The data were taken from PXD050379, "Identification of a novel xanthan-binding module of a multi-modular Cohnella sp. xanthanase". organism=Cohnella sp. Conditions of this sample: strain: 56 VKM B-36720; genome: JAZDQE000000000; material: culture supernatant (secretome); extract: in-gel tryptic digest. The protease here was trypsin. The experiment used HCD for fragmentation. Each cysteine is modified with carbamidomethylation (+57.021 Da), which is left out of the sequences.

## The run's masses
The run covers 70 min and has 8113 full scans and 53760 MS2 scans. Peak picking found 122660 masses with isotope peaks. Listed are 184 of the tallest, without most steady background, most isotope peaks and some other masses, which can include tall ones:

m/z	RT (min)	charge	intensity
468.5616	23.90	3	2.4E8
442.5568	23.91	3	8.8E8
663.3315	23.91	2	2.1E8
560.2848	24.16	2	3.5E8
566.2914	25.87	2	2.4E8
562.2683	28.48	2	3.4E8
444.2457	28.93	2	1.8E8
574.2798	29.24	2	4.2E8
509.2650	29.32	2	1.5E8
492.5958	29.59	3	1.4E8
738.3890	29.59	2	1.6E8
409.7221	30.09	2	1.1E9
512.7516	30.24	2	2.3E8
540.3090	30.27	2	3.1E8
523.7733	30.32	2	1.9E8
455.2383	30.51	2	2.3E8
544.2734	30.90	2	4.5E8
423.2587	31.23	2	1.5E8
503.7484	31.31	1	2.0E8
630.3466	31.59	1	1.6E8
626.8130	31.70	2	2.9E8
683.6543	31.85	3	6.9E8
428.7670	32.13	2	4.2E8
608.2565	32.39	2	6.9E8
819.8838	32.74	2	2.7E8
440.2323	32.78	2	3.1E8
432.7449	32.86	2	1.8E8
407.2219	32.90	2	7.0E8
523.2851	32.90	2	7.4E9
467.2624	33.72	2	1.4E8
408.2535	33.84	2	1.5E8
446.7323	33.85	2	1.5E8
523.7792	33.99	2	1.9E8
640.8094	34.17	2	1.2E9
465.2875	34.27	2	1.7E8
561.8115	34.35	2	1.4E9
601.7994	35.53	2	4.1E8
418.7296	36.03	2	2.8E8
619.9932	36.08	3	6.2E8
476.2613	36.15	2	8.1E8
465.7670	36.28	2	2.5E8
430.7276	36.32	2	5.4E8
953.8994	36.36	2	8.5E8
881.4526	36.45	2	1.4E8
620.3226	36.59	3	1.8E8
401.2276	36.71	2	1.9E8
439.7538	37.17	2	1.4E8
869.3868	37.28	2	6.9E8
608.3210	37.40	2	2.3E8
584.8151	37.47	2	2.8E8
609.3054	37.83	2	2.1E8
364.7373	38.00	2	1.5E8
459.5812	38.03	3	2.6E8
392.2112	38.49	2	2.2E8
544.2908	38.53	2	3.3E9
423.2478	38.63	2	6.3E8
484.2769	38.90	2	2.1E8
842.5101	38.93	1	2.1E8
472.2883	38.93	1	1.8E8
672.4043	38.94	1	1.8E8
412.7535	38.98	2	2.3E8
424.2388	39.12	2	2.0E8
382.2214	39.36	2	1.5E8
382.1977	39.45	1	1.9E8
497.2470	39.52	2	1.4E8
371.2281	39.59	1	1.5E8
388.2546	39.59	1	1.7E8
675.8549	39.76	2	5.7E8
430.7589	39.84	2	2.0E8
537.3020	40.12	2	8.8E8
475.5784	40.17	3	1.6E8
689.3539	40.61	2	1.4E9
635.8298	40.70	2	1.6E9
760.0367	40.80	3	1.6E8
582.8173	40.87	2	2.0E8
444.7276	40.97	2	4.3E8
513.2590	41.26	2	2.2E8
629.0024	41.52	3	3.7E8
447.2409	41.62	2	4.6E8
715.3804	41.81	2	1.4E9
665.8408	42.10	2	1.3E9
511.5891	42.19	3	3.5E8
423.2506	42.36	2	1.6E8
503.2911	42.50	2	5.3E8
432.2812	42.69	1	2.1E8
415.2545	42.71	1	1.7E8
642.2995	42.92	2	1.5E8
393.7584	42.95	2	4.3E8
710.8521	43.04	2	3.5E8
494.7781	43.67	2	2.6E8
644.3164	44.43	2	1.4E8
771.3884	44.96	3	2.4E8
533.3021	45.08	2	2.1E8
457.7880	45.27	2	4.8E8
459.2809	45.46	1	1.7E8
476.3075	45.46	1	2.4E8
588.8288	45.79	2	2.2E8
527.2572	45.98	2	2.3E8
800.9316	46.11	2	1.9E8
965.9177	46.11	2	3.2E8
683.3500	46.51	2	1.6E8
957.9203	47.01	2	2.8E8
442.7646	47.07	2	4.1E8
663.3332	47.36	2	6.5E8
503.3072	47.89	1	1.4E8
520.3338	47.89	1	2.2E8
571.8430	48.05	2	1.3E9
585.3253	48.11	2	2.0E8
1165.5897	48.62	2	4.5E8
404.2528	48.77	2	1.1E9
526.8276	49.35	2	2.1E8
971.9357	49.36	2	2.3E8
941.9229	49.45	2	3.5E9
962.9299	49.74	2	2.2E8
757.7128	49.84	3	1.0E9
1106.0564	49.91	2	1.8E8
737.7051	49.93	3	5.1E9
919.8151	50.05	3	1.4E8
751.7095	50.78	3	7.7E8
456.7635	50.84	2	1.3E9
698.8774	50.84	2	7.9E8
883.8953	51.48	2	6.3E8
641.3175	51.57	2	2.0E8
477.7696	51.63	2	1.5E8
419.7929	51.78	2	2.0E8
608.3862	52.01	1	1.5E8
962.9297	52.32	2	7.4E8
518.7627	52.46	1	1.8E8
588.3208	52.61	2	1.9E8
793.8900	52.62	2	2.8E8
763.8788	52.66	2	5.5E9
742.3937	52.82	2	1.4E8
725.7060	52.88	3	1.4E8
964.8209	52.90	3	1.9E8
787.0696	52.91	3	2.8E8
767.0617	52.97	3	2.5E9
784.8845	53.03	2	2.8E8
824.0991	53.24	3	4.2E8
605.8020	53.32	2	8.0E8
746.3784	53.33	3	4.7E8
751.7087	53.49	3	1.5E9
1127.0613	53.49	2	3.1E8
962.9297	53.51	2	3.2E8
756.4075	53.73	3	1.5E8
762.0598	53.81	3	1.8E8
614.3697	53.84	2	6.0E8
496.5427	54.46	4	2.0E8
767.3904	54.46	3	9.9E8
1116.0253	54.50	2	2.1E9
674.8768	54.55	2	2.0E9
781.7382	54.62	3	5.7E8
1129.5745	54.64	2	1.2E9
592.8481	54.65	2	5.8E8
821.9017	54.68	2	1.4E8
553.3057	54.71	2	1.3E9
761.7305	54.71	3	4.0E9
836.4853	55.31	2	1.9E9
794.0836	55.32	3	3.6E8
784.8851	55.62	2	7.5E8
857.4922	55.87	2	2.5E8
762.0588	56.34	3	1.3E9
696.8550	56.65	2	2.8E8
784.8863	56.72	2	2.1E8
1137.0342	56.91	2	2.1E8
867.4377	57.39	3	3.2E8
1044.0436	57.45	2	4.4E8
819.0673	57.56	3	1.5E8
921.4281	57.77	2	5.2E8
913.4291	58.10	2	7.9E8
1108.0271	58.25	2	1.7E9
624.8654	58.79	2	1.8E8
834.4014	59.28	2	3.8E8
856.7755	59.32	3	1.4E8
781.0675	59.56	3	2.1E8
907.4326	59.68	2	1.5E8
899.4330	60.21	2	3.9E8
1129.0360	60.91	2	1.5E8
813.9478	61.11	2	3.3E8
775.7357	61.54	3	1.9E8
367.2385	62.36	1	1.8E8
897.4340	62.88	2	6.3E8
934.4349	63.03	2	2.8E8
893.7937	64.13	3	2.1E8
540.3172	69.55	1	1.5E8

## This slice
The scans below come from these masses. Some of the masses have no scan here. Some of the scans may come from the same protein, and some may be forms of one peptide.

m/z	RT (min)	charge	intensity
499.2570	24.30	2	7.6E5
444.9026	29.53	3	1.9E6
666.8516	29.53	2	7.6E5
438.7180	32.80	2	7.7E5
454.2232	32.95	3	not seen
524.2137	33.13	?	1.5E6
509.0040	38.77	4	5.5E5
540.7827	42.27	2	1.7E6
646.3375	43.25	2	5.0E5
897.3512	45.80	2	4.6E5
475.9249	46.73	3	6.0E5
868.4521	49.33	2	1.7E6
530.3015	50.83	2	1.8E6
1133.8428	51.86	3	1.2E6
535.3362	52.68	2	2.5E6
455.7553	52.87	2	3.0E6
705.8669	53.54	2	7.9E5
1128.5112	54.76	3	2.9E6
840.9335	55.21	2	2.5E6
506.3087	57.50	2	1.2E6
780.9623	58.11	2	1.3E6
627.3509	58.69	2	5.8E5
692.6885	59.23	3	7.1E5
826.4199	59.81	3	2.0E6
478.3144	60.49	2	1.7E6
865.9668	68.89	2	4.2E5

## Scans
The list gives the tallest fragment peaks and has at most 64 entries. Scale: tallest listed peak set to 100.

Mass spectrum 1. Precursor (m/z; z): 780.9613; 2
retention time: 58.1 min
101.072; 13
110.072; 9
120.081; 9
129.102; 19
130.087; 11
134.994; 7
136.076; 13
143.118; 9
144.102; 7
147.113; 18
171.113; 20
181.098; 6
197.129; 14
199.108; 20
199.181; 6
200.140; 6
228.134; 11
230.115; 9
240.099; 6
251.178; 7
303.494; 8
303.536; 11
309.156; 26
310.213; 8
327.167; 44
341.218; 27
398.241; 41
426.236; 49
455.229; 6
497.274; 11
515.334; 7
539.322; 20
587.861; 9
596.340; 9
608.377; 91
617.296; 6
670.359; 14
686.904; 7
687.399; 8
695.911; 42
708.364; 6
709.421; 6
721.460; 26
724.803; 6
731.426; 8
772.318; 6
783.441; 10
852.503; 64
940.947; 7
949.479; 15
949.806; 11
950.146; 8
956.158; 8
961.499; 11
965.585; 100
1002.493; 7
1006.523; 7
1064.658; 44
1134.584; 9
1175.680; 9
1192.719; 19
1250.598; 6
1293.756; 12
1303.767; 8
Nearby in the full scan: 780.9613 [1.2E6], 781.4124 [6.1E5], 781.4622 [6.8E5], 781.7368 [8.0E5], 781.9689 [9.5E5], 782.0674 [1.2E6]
Interpretation: VAPTQVIMIPIGPPK [confident, 99%]
Assignments: y9 at 965.585, y6 at 608.377, y8 at 852.503, internal-PTQV at 426.236, internal-PTQ at 327.167, y10 at 1064.658, y13²⁺ at 695.911, y4 at 398.241, y3 at 341.218, y7 at 721.460, internal-PTQ-H2O at 309.156, internal-PT at 199.108, b2 at 171.113, internal-PTQVI at 539.322, y1-H2O at 129.102, y11 at 1192.719, y1 at 147.113, internal-PTQVIM at 670.359, Imm-Q at 101.072, y12 at 1293.756, b5 at 497.274, internal-QV at 228.134, y1-NH3 at 130.087, a2 at 143.118, internal-TQ at 230.115, b6 at 596.340, y11-NH3 at 1175.680, y13-NH3²⁺ at 687.399, y14²⁺ at 731.426, y13-H2O²⁺ at 686.904, internal-QV-CO at 200.140, b7 at 709.421, internal-PT-H2O at 181.098

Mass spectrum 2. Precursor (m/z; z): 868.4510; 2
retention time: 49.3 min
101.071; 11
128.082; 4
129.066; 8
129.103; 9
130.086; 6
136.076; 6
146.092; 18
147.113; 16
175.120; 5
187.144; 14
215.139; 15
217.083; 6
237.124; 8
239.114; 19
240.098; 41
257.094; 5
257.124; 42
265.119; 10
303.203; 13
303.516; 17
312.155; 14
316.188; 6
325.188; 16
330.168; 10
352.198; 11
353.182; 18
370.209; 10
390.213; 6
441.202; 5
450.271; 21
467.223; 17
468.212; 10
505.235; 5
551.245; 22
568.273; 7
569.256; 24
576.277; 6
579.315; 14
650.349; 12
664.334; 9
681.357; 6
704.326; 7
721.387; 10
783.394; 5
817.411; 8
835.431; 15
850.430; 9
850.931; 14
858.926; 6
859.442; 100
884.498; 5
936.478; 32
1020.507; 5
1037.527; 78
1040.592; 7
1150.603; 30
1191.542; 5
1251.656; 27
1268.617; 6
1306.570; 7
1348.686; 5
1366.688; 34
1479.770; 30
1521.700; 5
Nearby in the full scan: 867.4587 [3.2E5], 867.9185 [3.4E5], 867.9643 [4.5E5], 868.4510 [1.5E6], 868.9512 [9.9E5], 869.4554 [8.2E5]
Interpretation: QQIDTLTTNAAEFGVK [confident, 99%]
Assignments: precursor-H2O²⁺ at 859.442, y10 at 1037.527, b2 at 257.124, b2-NH3 at 240.098, y13 at 1366.688, y9 at 936.478, y14 at 1479.770, y11 at 1150.603, y12 at 1251.656, b5-NH3 at 569.256, y4 at 450.271, b2-H2O at 239.114, b3-NH3 at 353.182, b4-H2O at 467.223, y1 at 147.113, y8 at 835.431, internal-TL at 215.139, internal-IDT-H2O at 312.155, internal-TL-CO at 187.144, y5 at 579.315, y3 at 303.203, y6 at 650.349, a1 at 101.071, b3-H2O at 352.198, b4-NH3 at 468.212, b3 at 370.209, y7 at 721.387, internal-IDT at 330.168, y1-H2O at 129.103, b5-H2O at 568.273, internal-TLT at 316.188, internal-DT at 217.083, b12-H2O at 1268.617, y1-NH3 at 130.086, b6-H2O at 681.357, y10-NH3 at 1020.507, y13-H2O at 1348.686, b7-NH3 at 783.394

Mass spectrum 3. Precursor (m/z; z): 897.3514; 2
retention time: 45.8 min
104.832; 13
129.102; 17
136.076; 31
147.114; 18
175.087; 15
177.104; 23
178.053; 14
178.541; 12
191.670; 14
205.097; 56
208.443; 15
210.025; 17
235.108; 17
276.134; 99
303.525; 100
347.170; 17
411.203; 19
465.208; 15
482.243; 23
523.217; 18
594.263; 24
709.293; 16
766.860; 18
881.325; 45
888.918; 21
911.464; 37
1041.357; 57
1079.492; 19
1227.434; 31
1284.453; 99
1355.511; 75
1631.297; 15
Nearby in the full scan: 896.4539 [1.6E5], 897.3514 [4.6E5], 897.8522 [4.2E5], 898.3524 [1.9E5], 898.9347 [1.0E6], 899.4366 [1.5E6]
Interpretation: GFAYAGWCGDDACESK [confident, 99%]
Assignments: y11 at 1284.453, b3 at 276.134, y12 at 1355.511, y9 at 1041.357, b2 at 205.097, y8 at 881.325, y10 at 1227.434, Imm-Y at 136.076, y5 at 594.263, a2 at 177.104, y1 at 147.114, y4 at 523.217, y1-H2O at 129.102, internal-AY at 235.108, y6 at 709.293

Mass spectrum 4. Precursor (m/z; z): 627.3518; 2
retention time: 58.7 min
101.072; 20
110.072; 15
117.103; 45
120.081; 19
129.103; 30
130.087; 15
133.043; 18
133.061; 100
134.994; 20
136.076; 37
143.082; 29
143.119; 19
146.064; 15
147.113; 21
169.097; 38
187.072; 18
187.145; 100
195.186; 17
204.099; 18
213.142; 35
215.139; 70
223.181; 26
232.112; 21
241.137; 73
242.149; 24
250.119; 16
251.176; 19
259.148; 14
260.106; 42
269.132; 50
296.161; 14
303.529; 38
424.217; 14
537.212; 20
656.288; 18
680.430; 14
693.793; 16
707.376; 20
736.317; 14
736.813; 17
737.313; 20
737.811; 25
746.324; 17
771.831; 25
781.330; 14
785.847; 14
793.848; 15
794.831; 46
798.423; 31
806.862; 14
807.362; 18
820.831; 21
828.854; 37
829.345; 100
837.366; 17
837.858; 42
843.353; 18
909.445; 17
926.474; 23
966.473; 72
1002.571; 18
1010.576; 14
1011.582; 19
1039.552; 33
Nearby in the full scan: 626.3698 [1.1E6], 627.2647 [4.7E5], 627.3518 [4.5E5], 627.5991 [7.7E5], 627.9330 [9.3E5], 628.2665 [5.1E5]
Interpretation: TLLQNFLNYK [confident, 99%]
Assignments: a2 at 187.145, b2 at 215.139, Imm-Y at 136.076, y8 at 1039.552, y6 at 798.423, y1-H2O at 129.103, y7 at 926.474, y1 at 147.113, Imm-Q at 101.072, Imm-F at 120.081, y7-NH3 at 909.445, y1-NH3 at 130.087, y3 at 424.217

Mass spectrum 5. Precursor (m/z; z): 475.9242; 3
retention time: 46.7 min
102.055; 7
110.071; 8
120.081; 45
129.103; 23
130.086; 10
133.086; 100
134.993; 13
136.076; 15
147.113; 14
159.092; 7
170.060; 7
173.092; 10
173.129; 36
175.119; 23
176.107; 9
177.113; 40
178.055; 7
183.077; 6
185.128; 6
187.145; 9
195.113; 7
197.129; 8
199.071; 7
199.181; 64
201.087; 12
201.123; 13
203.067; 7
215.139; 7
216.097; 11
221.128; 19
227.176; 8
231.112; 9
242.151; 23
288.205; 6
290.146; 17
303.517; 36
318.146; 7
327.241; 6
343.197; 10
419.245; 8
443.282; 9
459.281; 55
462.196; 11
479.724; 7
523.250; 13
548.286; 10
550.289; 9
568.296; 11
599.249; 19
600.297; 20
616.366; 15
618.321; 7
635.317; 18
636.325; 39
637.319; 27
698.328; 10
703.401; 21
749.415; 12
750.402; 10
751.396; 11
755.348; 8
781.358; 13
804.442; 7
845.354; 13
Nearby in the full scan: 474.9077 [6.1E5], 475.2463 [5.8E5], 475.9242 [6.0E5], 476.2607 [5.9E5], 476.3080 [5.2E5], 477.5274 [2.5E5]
Interpretation: LIGALIM[+15.9949]VHGDDR [confident, 99%]
Assignments: a2 at 199.181, y1 at 175.119, y11²⁺ at 600.297, y5 at 599.249, y2 at 290.146, y7 at 845.354, y7-CH4SO at 781.358, y4 at 462.196, y11-CH4SO²⁺ at 568.296, y6 at 698.328, b2 at 227.176, Imm-H at 110.071, y8²⁺ at 479.724

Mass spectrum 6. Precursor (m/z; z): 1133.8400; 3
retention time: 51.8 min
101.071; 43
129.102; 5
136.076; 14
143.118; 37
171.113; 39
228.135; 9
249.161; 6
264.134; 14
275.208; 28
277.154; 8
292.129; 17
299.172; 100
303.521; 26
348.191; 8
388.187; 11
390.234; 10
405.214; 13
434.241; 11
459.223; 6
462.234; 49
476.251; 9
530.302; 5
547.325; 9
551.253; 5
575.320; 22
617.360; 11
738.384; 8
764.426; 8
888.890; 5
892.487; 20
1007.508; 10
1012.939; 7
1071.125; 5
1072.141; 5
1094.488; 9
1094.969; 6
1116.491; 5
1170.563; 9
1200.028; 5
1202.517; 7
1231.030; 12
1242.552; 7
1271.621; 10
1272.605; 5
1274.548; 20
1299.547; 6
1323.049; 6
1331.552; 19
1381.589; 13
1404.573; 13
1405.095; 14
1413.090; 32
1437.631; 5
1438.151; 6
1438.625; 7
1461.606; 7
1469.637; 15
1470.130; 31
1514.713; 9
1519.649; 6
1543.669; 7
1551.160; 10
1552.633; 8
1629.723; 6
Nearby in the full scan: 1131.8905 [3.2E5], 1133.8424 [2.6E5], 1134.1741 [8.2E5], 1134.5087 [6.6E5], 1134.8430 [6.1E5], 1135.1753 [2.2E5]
Interpretation: AVQYLYNSGSEYTFM[+15.9949]DNETYDQFNLDKK [confident, 99%]
Assignments: b3 at 299.172, b4 at 462.234, Imm-Q at 101.071, b2 at 171.113, a2 at 143.118, y23²⁺ at 1413.090, y24²⁺ M+1 at 1470.130, y2 at 275.208, b5 at 575.320, y7 at 892.487, y21²⁺ at 1274.548, y22²⁺ at 1331.552, internal-QY at 292.129, y24²⁺ at 1469.637, Imm-Y at 136.076, internal-QY-CO at 264.134, y23-NH3²⁺ at 1404.573, internal-QYL at 405.214, y20²⁺ at 1231.030, y5 at 617.360, a4 at 434.241, y10 at 1271.621, y8 at 1007.508, y25²⁺ at 1551.160, y3 at 390.234, internal-VQ at 228.135, a5 at 547.325, y17²⁺ at 1094.488, y9 at 1170.563, y12 at 1514.713, b6 at 738.384, internal-YL at 277.154, y6 at 764.426, y16²⁺ at 1012.939, y19²⁺ at 1202.517, y21-CH4SO²⁺ at 1242.552, y22-NH3²⁺ at 1323.049, internal-YL-CO at 249.161, y13 at 1629.723, y14²⁺ at 888.890, y1-H2O at 129.102, y24-CH4SO²⁺ at 1437.631

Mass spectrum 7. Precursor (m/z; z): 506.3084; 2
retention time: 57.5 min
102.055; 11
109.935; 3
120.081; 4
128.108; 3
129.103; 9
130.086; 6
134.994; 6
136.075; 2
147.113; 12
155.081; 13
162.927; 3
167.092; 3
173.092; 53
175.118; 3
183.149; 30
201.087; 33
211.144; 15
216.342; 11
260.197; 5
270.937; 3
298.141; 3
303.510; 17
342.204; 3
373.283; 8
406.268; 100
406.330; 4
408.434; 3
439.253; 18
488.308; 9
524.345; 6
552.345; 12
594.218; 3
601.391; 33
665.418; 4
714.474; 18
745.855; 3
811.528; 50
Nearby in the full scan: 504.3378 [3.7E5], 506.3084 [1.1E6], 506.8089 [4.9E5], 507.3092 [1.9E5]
Interpretation: AEPILEVLK [confident, 99%]
Assignments: y7²⁺ at 406.268, a2 at 173.092, y7 at 811.528, y5 at 601.391, b2 at 201.087, internal-PI-CO at 183.149, y6 at 714.474, internal-PI at 211.144, y1 at 147.113, Imm-E at 102.055, y1-H2O at 129.103, y4 at 488.308, y1-NH3 at 130.086, y2 at 260.197, internal-LEV at 342.204, b3 at 298.141

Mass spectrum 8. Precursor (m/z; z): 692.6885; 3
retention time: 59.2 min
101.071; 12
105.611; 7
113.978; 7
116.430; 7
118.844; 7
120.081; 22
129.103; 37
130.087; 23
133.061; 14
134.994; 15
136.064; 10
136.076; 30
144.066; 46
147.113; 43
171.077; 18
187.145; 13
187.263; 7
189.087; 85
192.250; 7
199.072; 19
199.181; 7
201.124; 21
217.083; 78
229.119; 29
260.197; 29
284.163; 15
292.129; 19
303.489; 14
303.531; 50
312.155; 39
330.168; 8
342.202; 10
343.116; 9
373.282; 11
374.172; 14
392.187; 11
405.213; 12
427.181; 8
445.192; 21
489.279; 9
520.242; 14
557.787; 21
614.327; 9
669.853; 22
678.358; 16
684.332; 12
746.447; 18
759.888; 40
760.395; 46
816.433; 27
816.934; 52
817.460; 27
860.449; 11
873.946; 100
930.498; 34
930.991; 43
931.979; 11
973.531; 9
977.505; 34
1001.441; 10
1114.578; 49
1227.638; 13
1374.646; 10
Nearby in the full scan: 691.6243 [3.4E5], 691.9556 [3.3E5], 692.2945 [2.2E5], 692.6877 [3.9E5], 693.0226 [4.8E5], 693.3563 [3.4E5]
Interpretation: DTIDLYQIHCAPFEILK [confident, 99%]
Assignments: y14²⁺ at 873.946, a2 at 189.087, b2 at 217.083, y13²⁺ M+1 at 816.934, y9 at 1114.578, y12²⁺ M+1 at 760.395, y1 at 147.113, y12²⁺ at 759.888, b3-H2O at 312.155, y1-H2O at 129.103, y8 at 977.505, y15²⁺ at 930.498, Imm-Y at 136.076, internal-ID at 229.119, y2 at 260.197, y13²⁺ at 816.433, y1-NH3 at 130.087, y11-NH3²⁺ at 669.853, Imm-F at 120.081, b4 at 445.192, y9²⁺ at 557.787, internal-ID-CO at 201.124, b2-H2O at 199.072, internal-YQ at 292.129, y6 at 746.447, y11²⁺ at 678.358, internal-DLYQ at 520.242, internal-PFE at 374.172, y10 at 1227.638, y3²⁺ at 187.145, Imm-Q at 101.071, internal-LYQ at 405.213, y3 at 373.282, internal-IDL at 342.202, y10²⁺ at 614.327, b3 at 330.168, b4-H2O at 427.181

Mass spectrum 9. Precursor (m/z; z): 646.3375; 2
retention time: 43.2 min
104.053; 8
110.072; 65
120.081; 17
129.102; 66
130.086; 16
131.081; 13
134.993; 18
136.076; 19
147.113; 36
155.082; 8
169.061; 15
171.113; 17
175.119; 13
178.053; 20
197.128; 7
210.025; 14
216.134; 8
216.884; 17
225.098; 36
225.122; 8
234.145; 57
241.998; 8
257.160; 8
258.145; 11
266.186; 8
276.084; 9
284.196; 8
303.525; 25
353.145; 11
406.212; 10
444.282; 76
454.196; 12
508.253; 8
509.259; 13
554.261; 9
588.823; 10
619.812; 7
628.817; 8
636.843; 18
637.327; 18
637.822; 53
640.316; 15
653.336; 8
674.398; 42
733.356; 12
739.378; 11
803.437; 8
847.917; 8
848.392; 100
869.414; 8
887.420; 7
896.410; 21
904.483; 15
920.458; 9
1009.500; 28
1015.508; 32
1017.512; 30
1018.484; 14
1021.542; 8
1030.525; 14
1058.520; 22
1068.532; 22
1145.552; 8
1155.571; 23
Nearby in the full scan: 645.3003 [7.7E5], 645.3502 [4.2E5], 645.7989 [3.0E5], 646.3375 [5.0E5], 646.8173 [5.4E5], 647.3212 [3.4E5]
Interpretation: DRFNISDPISK [likely, 80%]; else none of these [unlikely, 20%]
Assignments: b7 at 848.392, y4 at 444.282, y1-H2O at 129.102, y2 at 234.145, precursor-NH3²⁺ at 637.822, y1 at 147.113, b9 at 1058.520, precursor-H2O²⁺ at 637.327, Imm-F at 120.081, y1-NH3 at 130.086, a9 at 1030.525, b6 at 733.356, y10²⁺ at 588.823, b10 at 1145.552, y2-H2O at 216.134

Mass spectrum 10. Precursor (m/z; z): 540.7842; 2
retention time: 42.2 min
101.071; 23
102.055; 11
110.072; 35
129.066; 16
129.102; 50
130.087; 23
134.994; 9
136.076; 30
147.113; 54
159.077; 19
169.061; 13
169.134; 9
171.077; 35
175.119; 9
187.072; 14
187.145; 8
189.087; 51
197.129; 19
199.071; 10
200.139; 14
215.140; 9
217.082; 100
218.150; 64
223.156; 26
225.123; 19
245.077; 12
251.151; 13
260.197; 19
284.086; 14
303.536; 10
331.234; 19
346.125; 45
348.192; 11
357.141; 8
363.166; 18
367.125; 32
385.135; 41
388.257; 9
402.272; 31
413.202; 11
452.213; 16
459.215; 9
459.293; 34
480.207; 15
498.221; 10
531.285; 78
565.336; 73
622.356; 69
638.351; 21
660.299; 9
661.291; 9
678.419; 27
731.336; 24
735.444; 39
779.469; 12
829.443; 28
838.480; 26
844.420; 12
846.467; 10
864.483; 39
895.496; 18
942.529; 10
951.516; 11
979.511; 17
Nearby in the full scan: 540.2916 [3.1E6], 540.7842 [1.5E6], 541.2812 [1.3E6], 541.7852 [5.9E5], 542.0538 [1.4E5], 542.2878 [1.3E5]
Interpretation: TDELYAQLK [confident, 99%]
Assignments: b2 at 217.082, y5 at 622.356, y1 at 147.113, a2 at 189.087, y1-H2O at 129.102, b3 at 346.125, y7 at 864.483, y6 at 735.444, y4 at 459.293, Imm-Y at 136.076, y1-NH3 at 130.087, Imm-Q at 101.071, y2 at 260.197, internal-YAQ at 363.166, y8 at 979.511, internal-LYA at 348.192, Imm-E at 102.055, y7-H2O at 846.467, b2-H2O at 199.071, y3 at 388.257
Likely interfering peptide: QGDTLYAIAK, charge 2, m/z 540.29; its peaks: y2 at 218.150, y3 at 331.234, y4 at 402.272, y5 at 565.336, y6 at 678.419, y7 at 779.469, y9 at 951.516

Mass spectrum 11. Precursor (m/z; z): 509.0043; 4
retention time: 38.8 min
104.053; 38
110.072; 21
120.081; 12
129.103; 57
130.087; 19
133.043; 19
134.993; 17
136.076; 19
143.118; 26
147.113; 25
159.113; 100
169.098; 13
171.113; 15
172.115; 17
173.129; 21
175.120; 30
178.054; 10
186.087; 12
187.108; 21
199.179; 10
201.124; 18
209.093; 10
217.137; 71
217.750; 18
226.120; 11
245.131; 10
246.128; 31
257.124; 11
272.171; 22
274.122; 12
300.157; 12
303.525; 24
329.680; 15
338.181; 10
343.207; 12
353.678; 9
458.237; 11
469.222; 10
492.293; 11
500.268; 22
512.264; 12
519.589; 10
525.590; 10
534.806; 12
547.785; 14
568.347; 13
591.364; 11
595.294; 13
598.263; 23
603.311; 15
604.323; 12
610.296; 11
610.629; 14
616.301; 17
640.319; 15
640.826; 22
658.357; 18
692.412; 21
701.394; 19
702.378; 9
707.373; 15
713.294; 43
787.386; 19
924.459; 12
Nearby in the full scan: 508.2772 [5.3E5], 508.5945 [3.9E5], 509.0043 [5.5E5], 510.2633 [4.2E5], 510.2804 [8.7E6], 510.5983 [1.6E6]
Interpretation: SVCLCCGKPAAHTVVFAR [probable, 90%]
Assignments: a2 at 159.113, y1 at 175.120, y6 at 692.412, b2 at 187.108, Imm-H at 110.072, y14²⁺ at 787.386, Imm-C(cam) at 133.043, y16³⁺ at 616.301, y13²⁺ at 707.373, b2-H2O at 169.098, Imm-F at 120.081, y10²⁺ at 534.806, y4 at 492.293, y5 at 591.364, internal-HTV at 338.181

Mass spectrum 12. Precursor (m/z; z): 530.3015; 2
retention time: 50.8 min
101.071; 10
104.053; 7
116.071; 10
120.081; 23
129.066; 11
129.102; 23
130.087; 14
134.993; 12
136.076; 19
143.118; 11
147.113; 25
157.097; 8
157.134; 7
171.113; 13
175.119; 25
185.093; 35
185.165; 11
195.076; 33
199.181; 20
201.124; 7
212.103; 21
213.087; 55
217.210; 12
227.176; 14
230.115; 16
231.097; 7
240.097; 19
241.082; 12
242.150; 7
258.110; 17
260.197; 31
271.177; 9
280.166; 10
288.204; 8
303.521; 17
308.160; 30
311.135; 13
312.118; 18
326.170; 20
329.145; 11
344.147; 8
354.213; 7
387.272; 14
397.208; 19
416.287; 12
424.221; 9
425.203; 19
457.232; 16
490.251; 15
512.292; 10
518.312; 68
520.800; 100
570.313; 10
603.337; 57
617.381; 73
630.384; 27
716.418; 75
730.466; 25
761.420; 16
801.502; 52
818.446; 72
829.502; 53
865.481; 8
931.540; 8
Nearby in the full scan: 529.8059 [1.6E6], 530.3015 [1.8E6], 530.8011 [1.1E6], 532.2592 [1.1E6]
Interpretation: AGLGMVDGVLK [probable, 90%]
Assignments: y8 at 818.446, y2 at 260.197, y6 at 630.384, y1 at 147.113, y1-H2O at 129.102, y7 at 761.420, y1-NH3 at 130.087, y4 at 416.287, b2 at 129.066, a2 at 101.071, b3 at 242.150, Imm-M at 104.053

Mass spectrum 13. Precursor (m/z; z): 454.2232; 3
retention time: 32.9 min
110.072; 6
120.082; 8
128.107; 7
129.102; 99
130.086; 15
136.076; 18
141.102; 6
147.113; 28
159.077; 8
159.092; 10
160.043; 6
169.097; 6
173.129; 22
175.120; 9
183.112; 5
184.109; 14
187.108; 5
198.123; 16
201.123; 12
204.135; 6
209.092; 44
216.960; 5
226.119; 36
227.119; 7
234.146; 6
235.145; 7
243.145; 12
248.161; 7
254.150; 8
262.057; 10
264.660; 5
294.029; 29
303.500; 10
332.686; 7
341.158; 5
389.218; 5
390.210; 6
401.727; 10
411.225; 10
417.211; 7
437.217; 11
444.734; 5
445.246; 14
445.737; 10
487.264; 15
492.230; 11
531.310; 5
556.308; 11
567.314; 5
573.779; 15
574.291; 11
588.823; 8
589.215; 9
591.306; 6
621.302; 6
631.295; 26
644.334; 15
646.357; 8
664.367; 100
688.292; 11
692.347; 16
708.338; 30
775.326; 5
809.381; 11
Interpretation: VDDRSDVSPGWK [confident, 99%]
Assignments: y1-H2O at 129.102, y1 at 147.113, y11²⁺ at 631.295, y4 at 487.264, y10²⁺ at 573.779, y1-NH3 at 130.086, y5 at 574.291, b6 at 688.292, Imm-W at 159.092, y3 at 390.210, a2 at 187.108

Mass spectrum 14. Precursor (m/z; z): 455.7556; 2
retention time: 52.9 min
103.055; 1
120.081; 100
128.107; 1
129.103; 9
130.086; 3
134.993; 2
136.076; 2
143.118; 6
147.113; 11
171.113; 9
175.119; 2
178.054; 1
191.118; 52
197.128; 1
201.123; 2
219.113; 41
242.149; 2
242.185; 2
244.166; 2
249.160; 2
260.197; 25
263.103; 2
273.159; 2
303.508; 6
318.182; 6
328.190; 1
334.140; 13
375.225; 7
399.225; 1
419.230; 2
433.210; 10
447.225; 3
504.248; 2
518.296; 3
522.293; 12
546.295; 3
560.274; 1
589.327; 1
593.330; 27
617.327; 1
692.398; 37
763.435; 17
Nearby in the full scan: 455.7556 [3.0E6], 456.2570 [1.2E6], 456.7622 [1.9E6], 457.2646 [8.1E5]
Interpretation: FAVAFDIK [confident, 99%]
Assignments: Imm-F at 120.081, a2 at 191.118, b2 at 219.113, y6 at 692.398, y5 at 593.330, y2 at 260.197, y7 at 763.435, internal-AFD at 334.140, y4 at 522.293, y1 at 147.113, internal-VAFD at 433.210, y1-H2O at 129.103, internal-AV at 171.113, y3 at 375.225, b3 at 318.182, internal-AV-CO at 143.118, y1-NH3 at 130.086, internal-AFDI at 447.225, internal-FD at 263.103, y2-H2O at 242.185, internal-AVA at 242.149

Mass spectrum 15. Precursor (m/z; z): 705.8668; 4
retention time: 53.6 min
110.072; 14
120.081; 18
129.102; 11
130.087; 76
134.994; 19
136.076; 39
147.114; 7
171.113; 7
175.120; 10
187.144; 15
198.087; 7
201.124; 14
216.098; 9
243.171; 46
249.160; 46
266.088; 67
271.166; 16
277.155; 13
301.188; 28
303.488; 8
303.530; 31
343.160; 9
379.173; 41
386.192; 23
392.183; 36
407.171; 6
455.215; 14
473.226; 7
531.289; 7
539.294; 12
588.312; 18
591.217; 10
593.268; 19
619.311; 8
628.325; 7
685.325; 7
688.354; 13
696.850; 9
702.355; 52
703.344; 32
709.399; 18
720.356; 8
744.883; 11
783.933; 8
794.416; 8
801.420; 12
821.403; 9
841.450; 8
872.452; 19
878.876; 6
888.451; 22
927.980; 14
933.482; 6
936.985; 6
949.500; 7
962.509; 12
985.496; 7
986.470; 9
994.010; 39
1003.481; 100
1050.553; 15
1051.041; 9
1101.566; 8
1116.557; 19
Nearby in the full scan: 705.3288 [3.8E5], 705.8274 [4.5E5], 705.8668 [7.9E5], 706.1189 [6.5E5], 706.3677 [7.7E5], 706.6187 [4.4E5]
Interpretation: LYDLNTIDQGVVHVM[+15.9949]GPELGLTHPGK picked at isotope +1 [probable, 85%]; else none of these [unlikely, 15%]
Assignments: y1-NH3 at 130.087, b6-H2O at 702.355, a2 at 249.160, y19²⁺ at 994.010, Imm-Y at 136.076, b3 at 392.183, b6-NH3 at 703.344, y3 at 301.188, y17²⁺ at 872.452, y7 at 709.399, y20²⁺ at 1050.553, Imm-H at 110.072, y18-NH3²⁺ at 927.980, b2 at 277.155, y5 at 539.294, y1-H2O at 129.102, y14²⁺ at 744.883, internal-NT at 216.098, internal-DLN at 343.160, y15²⁺ at 794.416, b6 at 720.356, b5 at 619.311, y1 at 147.114, internal-LG at 171.113, y19-NH3²⁺ at 985.496, internal-NT-H2O at 198.087

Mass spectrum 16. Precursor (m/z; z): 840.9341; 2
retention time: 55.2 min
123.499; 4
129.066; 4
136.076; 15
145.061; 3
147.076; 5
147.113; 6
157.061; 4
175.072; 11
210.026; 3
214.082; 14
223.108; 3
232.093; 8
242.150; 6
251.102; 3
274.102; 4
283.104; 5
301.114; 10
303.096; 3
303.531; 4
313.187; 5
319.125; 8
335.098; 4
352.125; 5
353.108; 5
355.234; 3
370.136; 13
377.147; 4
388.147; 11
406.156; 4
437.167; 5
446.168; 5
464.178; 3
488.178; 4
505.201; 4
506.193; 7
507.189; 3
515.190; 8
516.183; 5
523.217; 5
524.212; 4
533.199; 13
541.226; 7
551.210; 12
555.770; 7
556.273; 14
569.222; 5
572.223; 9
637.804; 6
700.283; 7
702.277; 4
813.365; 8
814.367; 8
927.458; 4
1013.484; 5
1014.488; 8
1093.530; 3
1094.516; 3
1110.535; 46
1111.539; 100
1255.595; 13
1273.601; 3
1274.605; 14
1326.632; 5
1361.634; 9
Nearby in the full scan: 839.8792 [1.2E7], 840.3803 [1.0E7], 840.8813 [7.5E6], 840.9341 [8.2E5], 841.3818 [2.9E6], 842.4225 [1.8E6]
Interpretation: AGLIAPDETTFNYLR [probable, 90%]
Assignments: Imm-Y at 136.076, y10 at 1255.595, b3 at 242.150, y11 at 1326.632, b2 at 129.066, b4 at 355.234

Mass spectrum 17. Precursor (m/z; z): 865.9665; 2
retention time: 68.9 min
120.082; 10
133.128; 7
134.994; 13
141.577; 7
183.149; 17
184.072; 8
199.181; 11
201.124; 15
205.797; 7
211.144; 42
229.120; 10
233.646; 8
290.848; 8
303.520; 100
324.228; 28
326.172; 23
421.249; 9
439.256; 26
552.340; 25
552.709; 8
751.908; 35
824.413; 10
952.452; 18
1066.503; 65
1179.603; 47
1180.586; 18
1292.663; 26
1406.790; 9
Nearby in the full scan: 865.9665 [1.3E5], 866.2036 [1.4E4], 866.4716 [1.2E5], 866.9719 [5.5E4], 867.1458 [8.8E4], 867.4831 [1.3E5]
Interpretation: DLPLLINQW[+31.9898]ANVFR [likely, 80%]; else none of these [unlikely, 20%]
Assignments: y8 at 1066.503, y9 at 1179.603, internal-LP at 211.144, y12²⁺ at 751.908, internal-LPL at 324.228, y10 at 1292.663, b4 at 439.256, b5 at 552.340, b3 at 326.172, y7 at 952.452, internal-LP-CO at 183.149, a2 at 201.124, Imm-F at 120.082, b2 at 229.120, y6 at 824.413, y3 at 421.249

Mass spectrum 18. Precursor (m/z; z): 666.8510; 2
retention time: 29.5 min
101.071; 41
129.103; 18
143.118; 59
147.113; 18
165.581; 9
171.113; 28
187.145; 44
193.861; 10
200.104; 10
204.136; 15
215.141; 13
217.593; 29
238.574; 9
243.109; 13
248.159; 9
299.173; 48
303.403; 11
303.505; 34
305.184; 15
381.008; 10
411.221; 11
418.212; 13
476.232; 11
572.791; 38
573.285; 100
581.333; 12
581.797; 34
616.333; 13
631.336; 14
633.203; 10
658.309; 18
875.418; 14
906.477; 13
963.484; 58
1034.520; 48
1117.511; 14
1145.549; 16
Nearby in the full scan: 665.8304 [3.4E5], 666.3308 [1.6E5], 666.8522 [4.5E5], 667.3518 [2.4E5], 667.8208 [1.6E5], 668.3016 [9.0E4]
Interpretation: AVQAGTSHYLGTK [confident, 99%]
Assignments: y11-NH3²⁺ at 573.285, a2 at 143.118, y9 at 963.484, b3 at 299.173, y10 at 1034.520, Imm-Q at 101.071, y11-H2O²⁺ at 572.791, y11²⁺ at 581.797, b2 at 171.113, y1 at 147.113, y1-H2O at 129.103, y11-NH3 at 1145.549, y3 at 305.184, y12²⁺ at 631.336, y8 at 906.477, y5 at 581.333, internal-QA at 200.104, y2 at 248.159

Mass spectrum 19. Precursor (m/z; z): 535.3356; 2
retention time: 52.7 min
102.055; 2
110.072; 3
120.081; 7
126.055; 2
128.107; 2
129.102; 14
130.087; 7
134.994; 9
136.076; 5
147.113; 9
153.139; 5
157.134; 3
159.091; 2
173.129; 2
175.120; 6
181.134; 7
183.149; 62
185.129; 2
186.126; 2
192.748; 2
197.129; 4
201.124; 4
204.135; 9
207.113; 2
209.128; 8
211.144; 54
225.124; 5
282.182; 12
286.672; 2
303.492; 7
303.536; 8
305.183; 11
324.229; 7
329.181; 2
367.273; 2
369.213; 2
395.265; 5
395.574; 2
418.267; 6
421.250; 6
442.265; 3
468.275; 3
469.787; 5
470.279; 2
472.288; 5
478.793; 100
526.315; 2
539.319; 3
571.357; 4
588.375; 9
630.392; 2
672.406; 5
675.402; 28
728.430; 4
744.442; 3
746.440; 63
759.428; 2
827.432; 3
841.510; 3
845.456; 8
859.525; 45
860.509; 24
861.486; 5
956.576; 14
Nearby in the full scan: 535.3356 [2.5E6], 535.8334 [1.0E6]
Interpretation: LPLASGLLTGK [confident, 99%]
Assignments: y10²⁺ at 478.793, y8 at 746.440, a2 at 183.149, b2 at 211.144, y9 at 859.525, y7 at 675.402, y10 at 956.576, y1-H2O at 129.102, internal-PLA at 282.182, y3 at 305.183, y6 at 588.375, y2 at 204.135, y1 at 147.113, y1-NH3 at 130.087, b3 at 324.229, y4 at 418.267, y10-H2O²⁺ at 469.787, b4 at 395.265, y8-H2O at 728.430, b6 at 539.319, y9-H2O at 841.510, internal-LA-CO at 157.134, internal-LA at 185.129, a4 at 367.273, y10-NH3²⁺ at 470.279, internal-PLAS at 369.213, internal-LASG at 329.181, y2-H2O at 186.126

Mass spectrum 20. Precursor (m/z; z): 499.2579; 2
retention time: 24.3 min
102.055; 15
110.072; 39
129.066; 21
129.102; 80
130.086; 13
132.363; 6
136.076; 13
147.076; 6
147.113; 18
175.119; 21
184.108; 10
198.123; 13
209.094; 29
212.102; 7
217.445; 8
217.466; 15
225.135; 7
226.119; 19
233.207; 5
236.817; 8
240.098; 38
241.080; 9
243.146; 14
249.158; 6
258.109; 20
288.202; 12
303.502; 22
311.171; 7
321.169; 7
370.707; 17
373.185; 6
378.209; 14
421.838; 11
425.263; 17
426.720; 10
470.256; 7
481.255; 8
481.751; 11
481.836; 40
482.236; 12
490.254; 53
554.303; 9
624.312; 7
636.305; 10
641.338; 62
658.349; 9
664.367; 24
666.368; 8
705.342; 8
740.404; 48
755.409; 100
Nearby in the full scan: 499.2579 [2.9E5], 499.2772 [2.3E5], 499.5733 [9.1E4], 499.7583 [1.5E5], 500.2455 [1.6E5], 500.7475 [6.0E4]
Interpretation: EQVSEHIR [confident, 99%]
Assignments: y5 at 641.338, precursor-H2O²⁺ at 490.254, y6 at 740.404, Imm-H at 110.072, b2-H2O at 240.098, y1 at 175.119, b2 at 258.109, y6²⁺ at 370.707, y3 at 425.263, a1 at 102.055, y2 at 288.202, b2-NH3 at 241.080, y4 at 554.303, y5²⁺ at 321.169, y5-NH3 at 624.312

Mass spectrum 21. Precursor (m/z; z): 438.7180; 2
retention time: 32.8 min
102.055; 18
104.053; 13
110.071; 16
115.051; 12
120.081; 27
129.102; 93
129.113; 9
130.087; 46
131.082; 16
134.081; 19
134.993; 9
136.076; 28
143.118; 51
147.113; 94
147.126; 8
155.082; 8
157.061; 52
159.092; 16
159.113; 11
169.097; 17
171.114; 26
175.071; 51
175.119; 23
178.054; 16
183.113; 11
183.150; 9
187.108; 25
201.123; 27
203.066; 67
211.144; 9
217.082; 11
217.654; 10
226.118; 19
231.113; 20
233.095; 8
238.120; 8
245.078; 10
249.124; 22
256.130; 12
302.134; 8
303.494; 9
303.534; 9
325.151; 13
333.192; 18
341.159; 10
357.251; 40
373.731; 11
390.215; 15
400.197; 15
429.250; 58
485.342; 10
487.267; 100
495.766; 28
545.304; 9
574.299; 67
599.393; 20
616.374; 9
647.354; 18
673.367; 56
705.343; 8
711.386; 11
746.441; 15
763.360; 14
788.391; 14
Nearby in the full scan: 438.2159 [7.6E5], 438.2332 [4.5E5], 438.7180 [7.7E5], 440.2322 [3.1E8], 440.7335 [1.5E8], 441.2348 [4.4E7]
Interpretation: SDVSPGWK picked at isotope +1 [confident, 99%]
Assignments: y4 at 487.267, y1 at 147.113, y1-H2O at 129.102, b2 at 203.066, y5 at 574.299, y6 at 673.367, a2 at 175.071, y1-NH3 at 130.087, y2 at 333.192, Imm-W at 159.092, y3 at 390.215, y7 at 788.391, internal-PGW at 341.159, b3 at 302.134

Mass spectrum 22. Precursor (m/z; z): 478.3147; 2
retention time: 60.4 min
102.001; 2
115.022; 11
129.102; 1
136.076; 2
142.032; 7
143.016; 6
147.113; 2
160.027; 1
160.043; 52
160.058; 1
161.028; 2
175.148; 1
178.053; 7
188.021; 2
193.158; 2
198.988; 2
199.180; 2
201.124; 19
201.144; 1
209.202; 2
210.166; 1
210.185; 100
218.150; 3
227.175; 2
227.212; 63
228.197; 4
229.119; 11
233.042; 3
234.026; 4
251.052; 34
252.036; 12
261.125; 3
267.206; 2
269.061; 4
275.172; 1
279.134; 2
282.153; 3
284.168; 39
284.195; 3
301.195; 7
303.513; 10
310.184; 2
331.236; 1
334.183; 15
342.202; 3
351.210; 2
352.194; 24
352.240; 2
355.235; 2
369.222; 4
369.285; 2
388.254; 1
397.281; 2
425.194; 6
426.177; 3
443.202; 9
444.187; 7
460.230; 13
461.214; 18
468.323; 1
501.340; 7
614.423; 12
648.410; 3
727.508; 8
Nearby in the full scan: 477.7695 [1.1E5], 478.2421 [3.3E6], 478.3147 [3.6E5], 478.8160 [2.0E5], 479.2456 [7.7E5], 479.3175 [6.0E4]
Interpretation: DLILGLIAK [probable, 90%]
Assignments: a2 at 201.124, y6 at 614.423, b2 at 229.119, y7 at 727.508, y5 at 501.340, b3 at 342.202, y2 at 218.150, y1 at 147.113, y3 at 331.236, y1-H2O at 129.102

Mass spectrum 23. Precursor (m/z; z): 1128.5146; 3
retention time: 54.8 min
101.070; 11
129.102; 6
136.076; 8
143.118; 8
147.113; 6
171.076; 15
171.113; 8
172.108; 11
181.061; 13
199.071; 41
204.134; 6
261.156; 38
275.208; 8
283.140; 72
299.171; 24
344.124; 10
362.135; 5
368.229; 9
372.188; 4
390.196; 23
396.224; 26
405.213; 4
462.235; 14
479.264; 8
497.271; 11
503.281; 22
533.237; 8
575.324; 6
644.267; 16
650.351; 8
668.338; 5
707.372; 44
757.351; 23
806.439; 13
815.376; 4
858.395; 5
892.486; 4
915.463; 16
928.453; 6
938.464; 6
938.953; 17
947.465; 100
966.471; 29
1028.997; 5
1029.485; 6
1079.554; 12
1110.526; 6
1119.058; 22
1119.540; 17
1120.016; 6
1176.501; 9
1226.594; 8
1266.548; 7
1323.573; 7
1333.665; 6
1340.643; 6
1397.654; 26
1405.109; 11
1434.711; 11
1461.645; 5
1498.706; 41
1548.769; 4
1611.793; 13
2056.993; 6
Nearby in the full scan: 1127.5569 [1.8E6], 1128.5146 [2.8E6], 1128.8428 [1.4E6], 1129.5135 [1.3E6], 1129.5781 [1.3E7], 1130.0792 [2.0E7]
Relative to scan 6, this peptide measures about 15.98 Da lighter. Recurring here: that scan's b2, b3, b4, b5, y2 and y7. Shifted by that mass, divided by the ion's charge: that scan's y21²⁺ to 1266.548, y22²⁺ to 1323.573, y23²⁺ to 1405.109, y24²⁺ to 1461.645.
Interpretation: AVQYLYNSGSEYTFMDNETYDQFNLDKK [probable, 90%]
Assignments: b3 at 299.171, b4 at 462.235, y23²⁺ at 1405.109, Imm-Q at 101.070, a2 at 143.118, b2 at 171.113, Imm-Y at 136.076, y2 at 275.208, y22²⁺ at 1323.573, y21²⁺ at 1266.548, y1 at 147.113, b5 at 575.324, y1-H2O at 129.102, y24²⁺ at 1461.645, y7 at 892.486, y13²⁺ at 815.376

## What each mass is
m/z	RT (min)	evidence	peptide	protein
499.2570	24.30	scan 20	EQVSEHIR	Aldo/keto reductase (A0ABT6TM01)
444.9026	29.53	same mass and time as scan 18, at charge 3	AVQAGTSHYLGTK	proS
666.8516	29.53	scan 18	AVQAGTSHYLGTK	proS
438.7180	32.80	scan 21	SDVSPGWK picked at isotope +1	proS
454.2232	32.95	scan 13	VDDRSDVSPGWK	proS
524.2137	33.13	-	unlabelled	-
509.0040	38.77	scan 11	SVCLCCGKPAAHTVVFAR	proS
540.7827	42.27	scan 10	TDELYAQLK	a variant or close relative of proS
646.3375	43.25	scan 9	DRFNISDPISK (uncertain)	leuC, if the peptide is right
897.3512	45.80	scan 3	GFAYAGWCGDDACESK	proS
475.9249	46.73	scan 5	LIGALIM[+15.9949]VHGDDR	proS
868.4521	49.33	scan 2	QQIDTLTTNAAEFGVK	leuC
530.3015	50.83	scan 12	AGLGMVDGVLK	upp
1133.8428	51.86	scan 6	AVQYLYNSGSEYTFM[+15.9949]DNETYDQFNLDKK	efp
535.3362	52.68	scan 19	LPLASGLLTGK	Aldo/keto reductase (A0ABT6TM01)
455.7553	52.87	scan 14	FAVAFDIK	proS
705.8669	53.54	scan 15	LYDLNTIDQGVVHVM[+15.9949]GPELGLTHPGK picked at isotope +1	leuC
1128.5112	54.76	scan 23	AVQYLYNSGSEYTFMDNETYDQFNLDKK	efp
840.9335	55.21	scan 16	AGLIAPDETTFNYLR	leuC
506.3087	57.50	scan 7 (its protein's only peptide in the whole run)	AEPILEVLK	Polysaccharide deacetylase family sporulation protein PdaB (A0A3D9HUM6) (rests on one peptide)
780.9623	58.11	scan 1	VAPTQVIMIPIGPPK	proS
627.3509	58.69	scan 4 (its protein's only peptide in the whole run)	TLLQNFLNYK	pabA (rests on one peptide)
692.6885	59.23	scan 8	DTIDLYQIHCAPFEILK	Aldo/keto reductase (A0ABT6TM01)
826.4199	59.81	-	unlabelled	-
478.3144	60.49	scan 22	DLILGLIAK	leuC
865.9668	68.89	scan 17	DLPLLINQW[+31.9898]ANVFR (uncertain)	proS, if the peptide is right

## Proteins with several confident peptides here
- Scans 1, 3, 5, 10, 11, 13, 14, 18 and 21: 9 peptides of Proline--tRNA ligase (proS, A0ABT6TK04, Cohnella hashimotonis) or of its close relatives. Scan 17 may belong here too.
- Scans 2, 15, 16 and 22: 4 peptides of 3-isopropylmalate dehydratase large subunit (leuC, A0ABT6TGW5, Cohnella hashimotonis). These scans cover residues 81-122, 182-190 and 230-244 of its 473 residues. Scan 9 may belong here too.
- Scans 8, 19 and 20: 3 peptides of Aldo/keto reductase (KB449_23065, A0ABT6TM01, Cohnella hashimotonis). These scans cover residues 113-129, 201-211 and 317-324 of its 327 residues.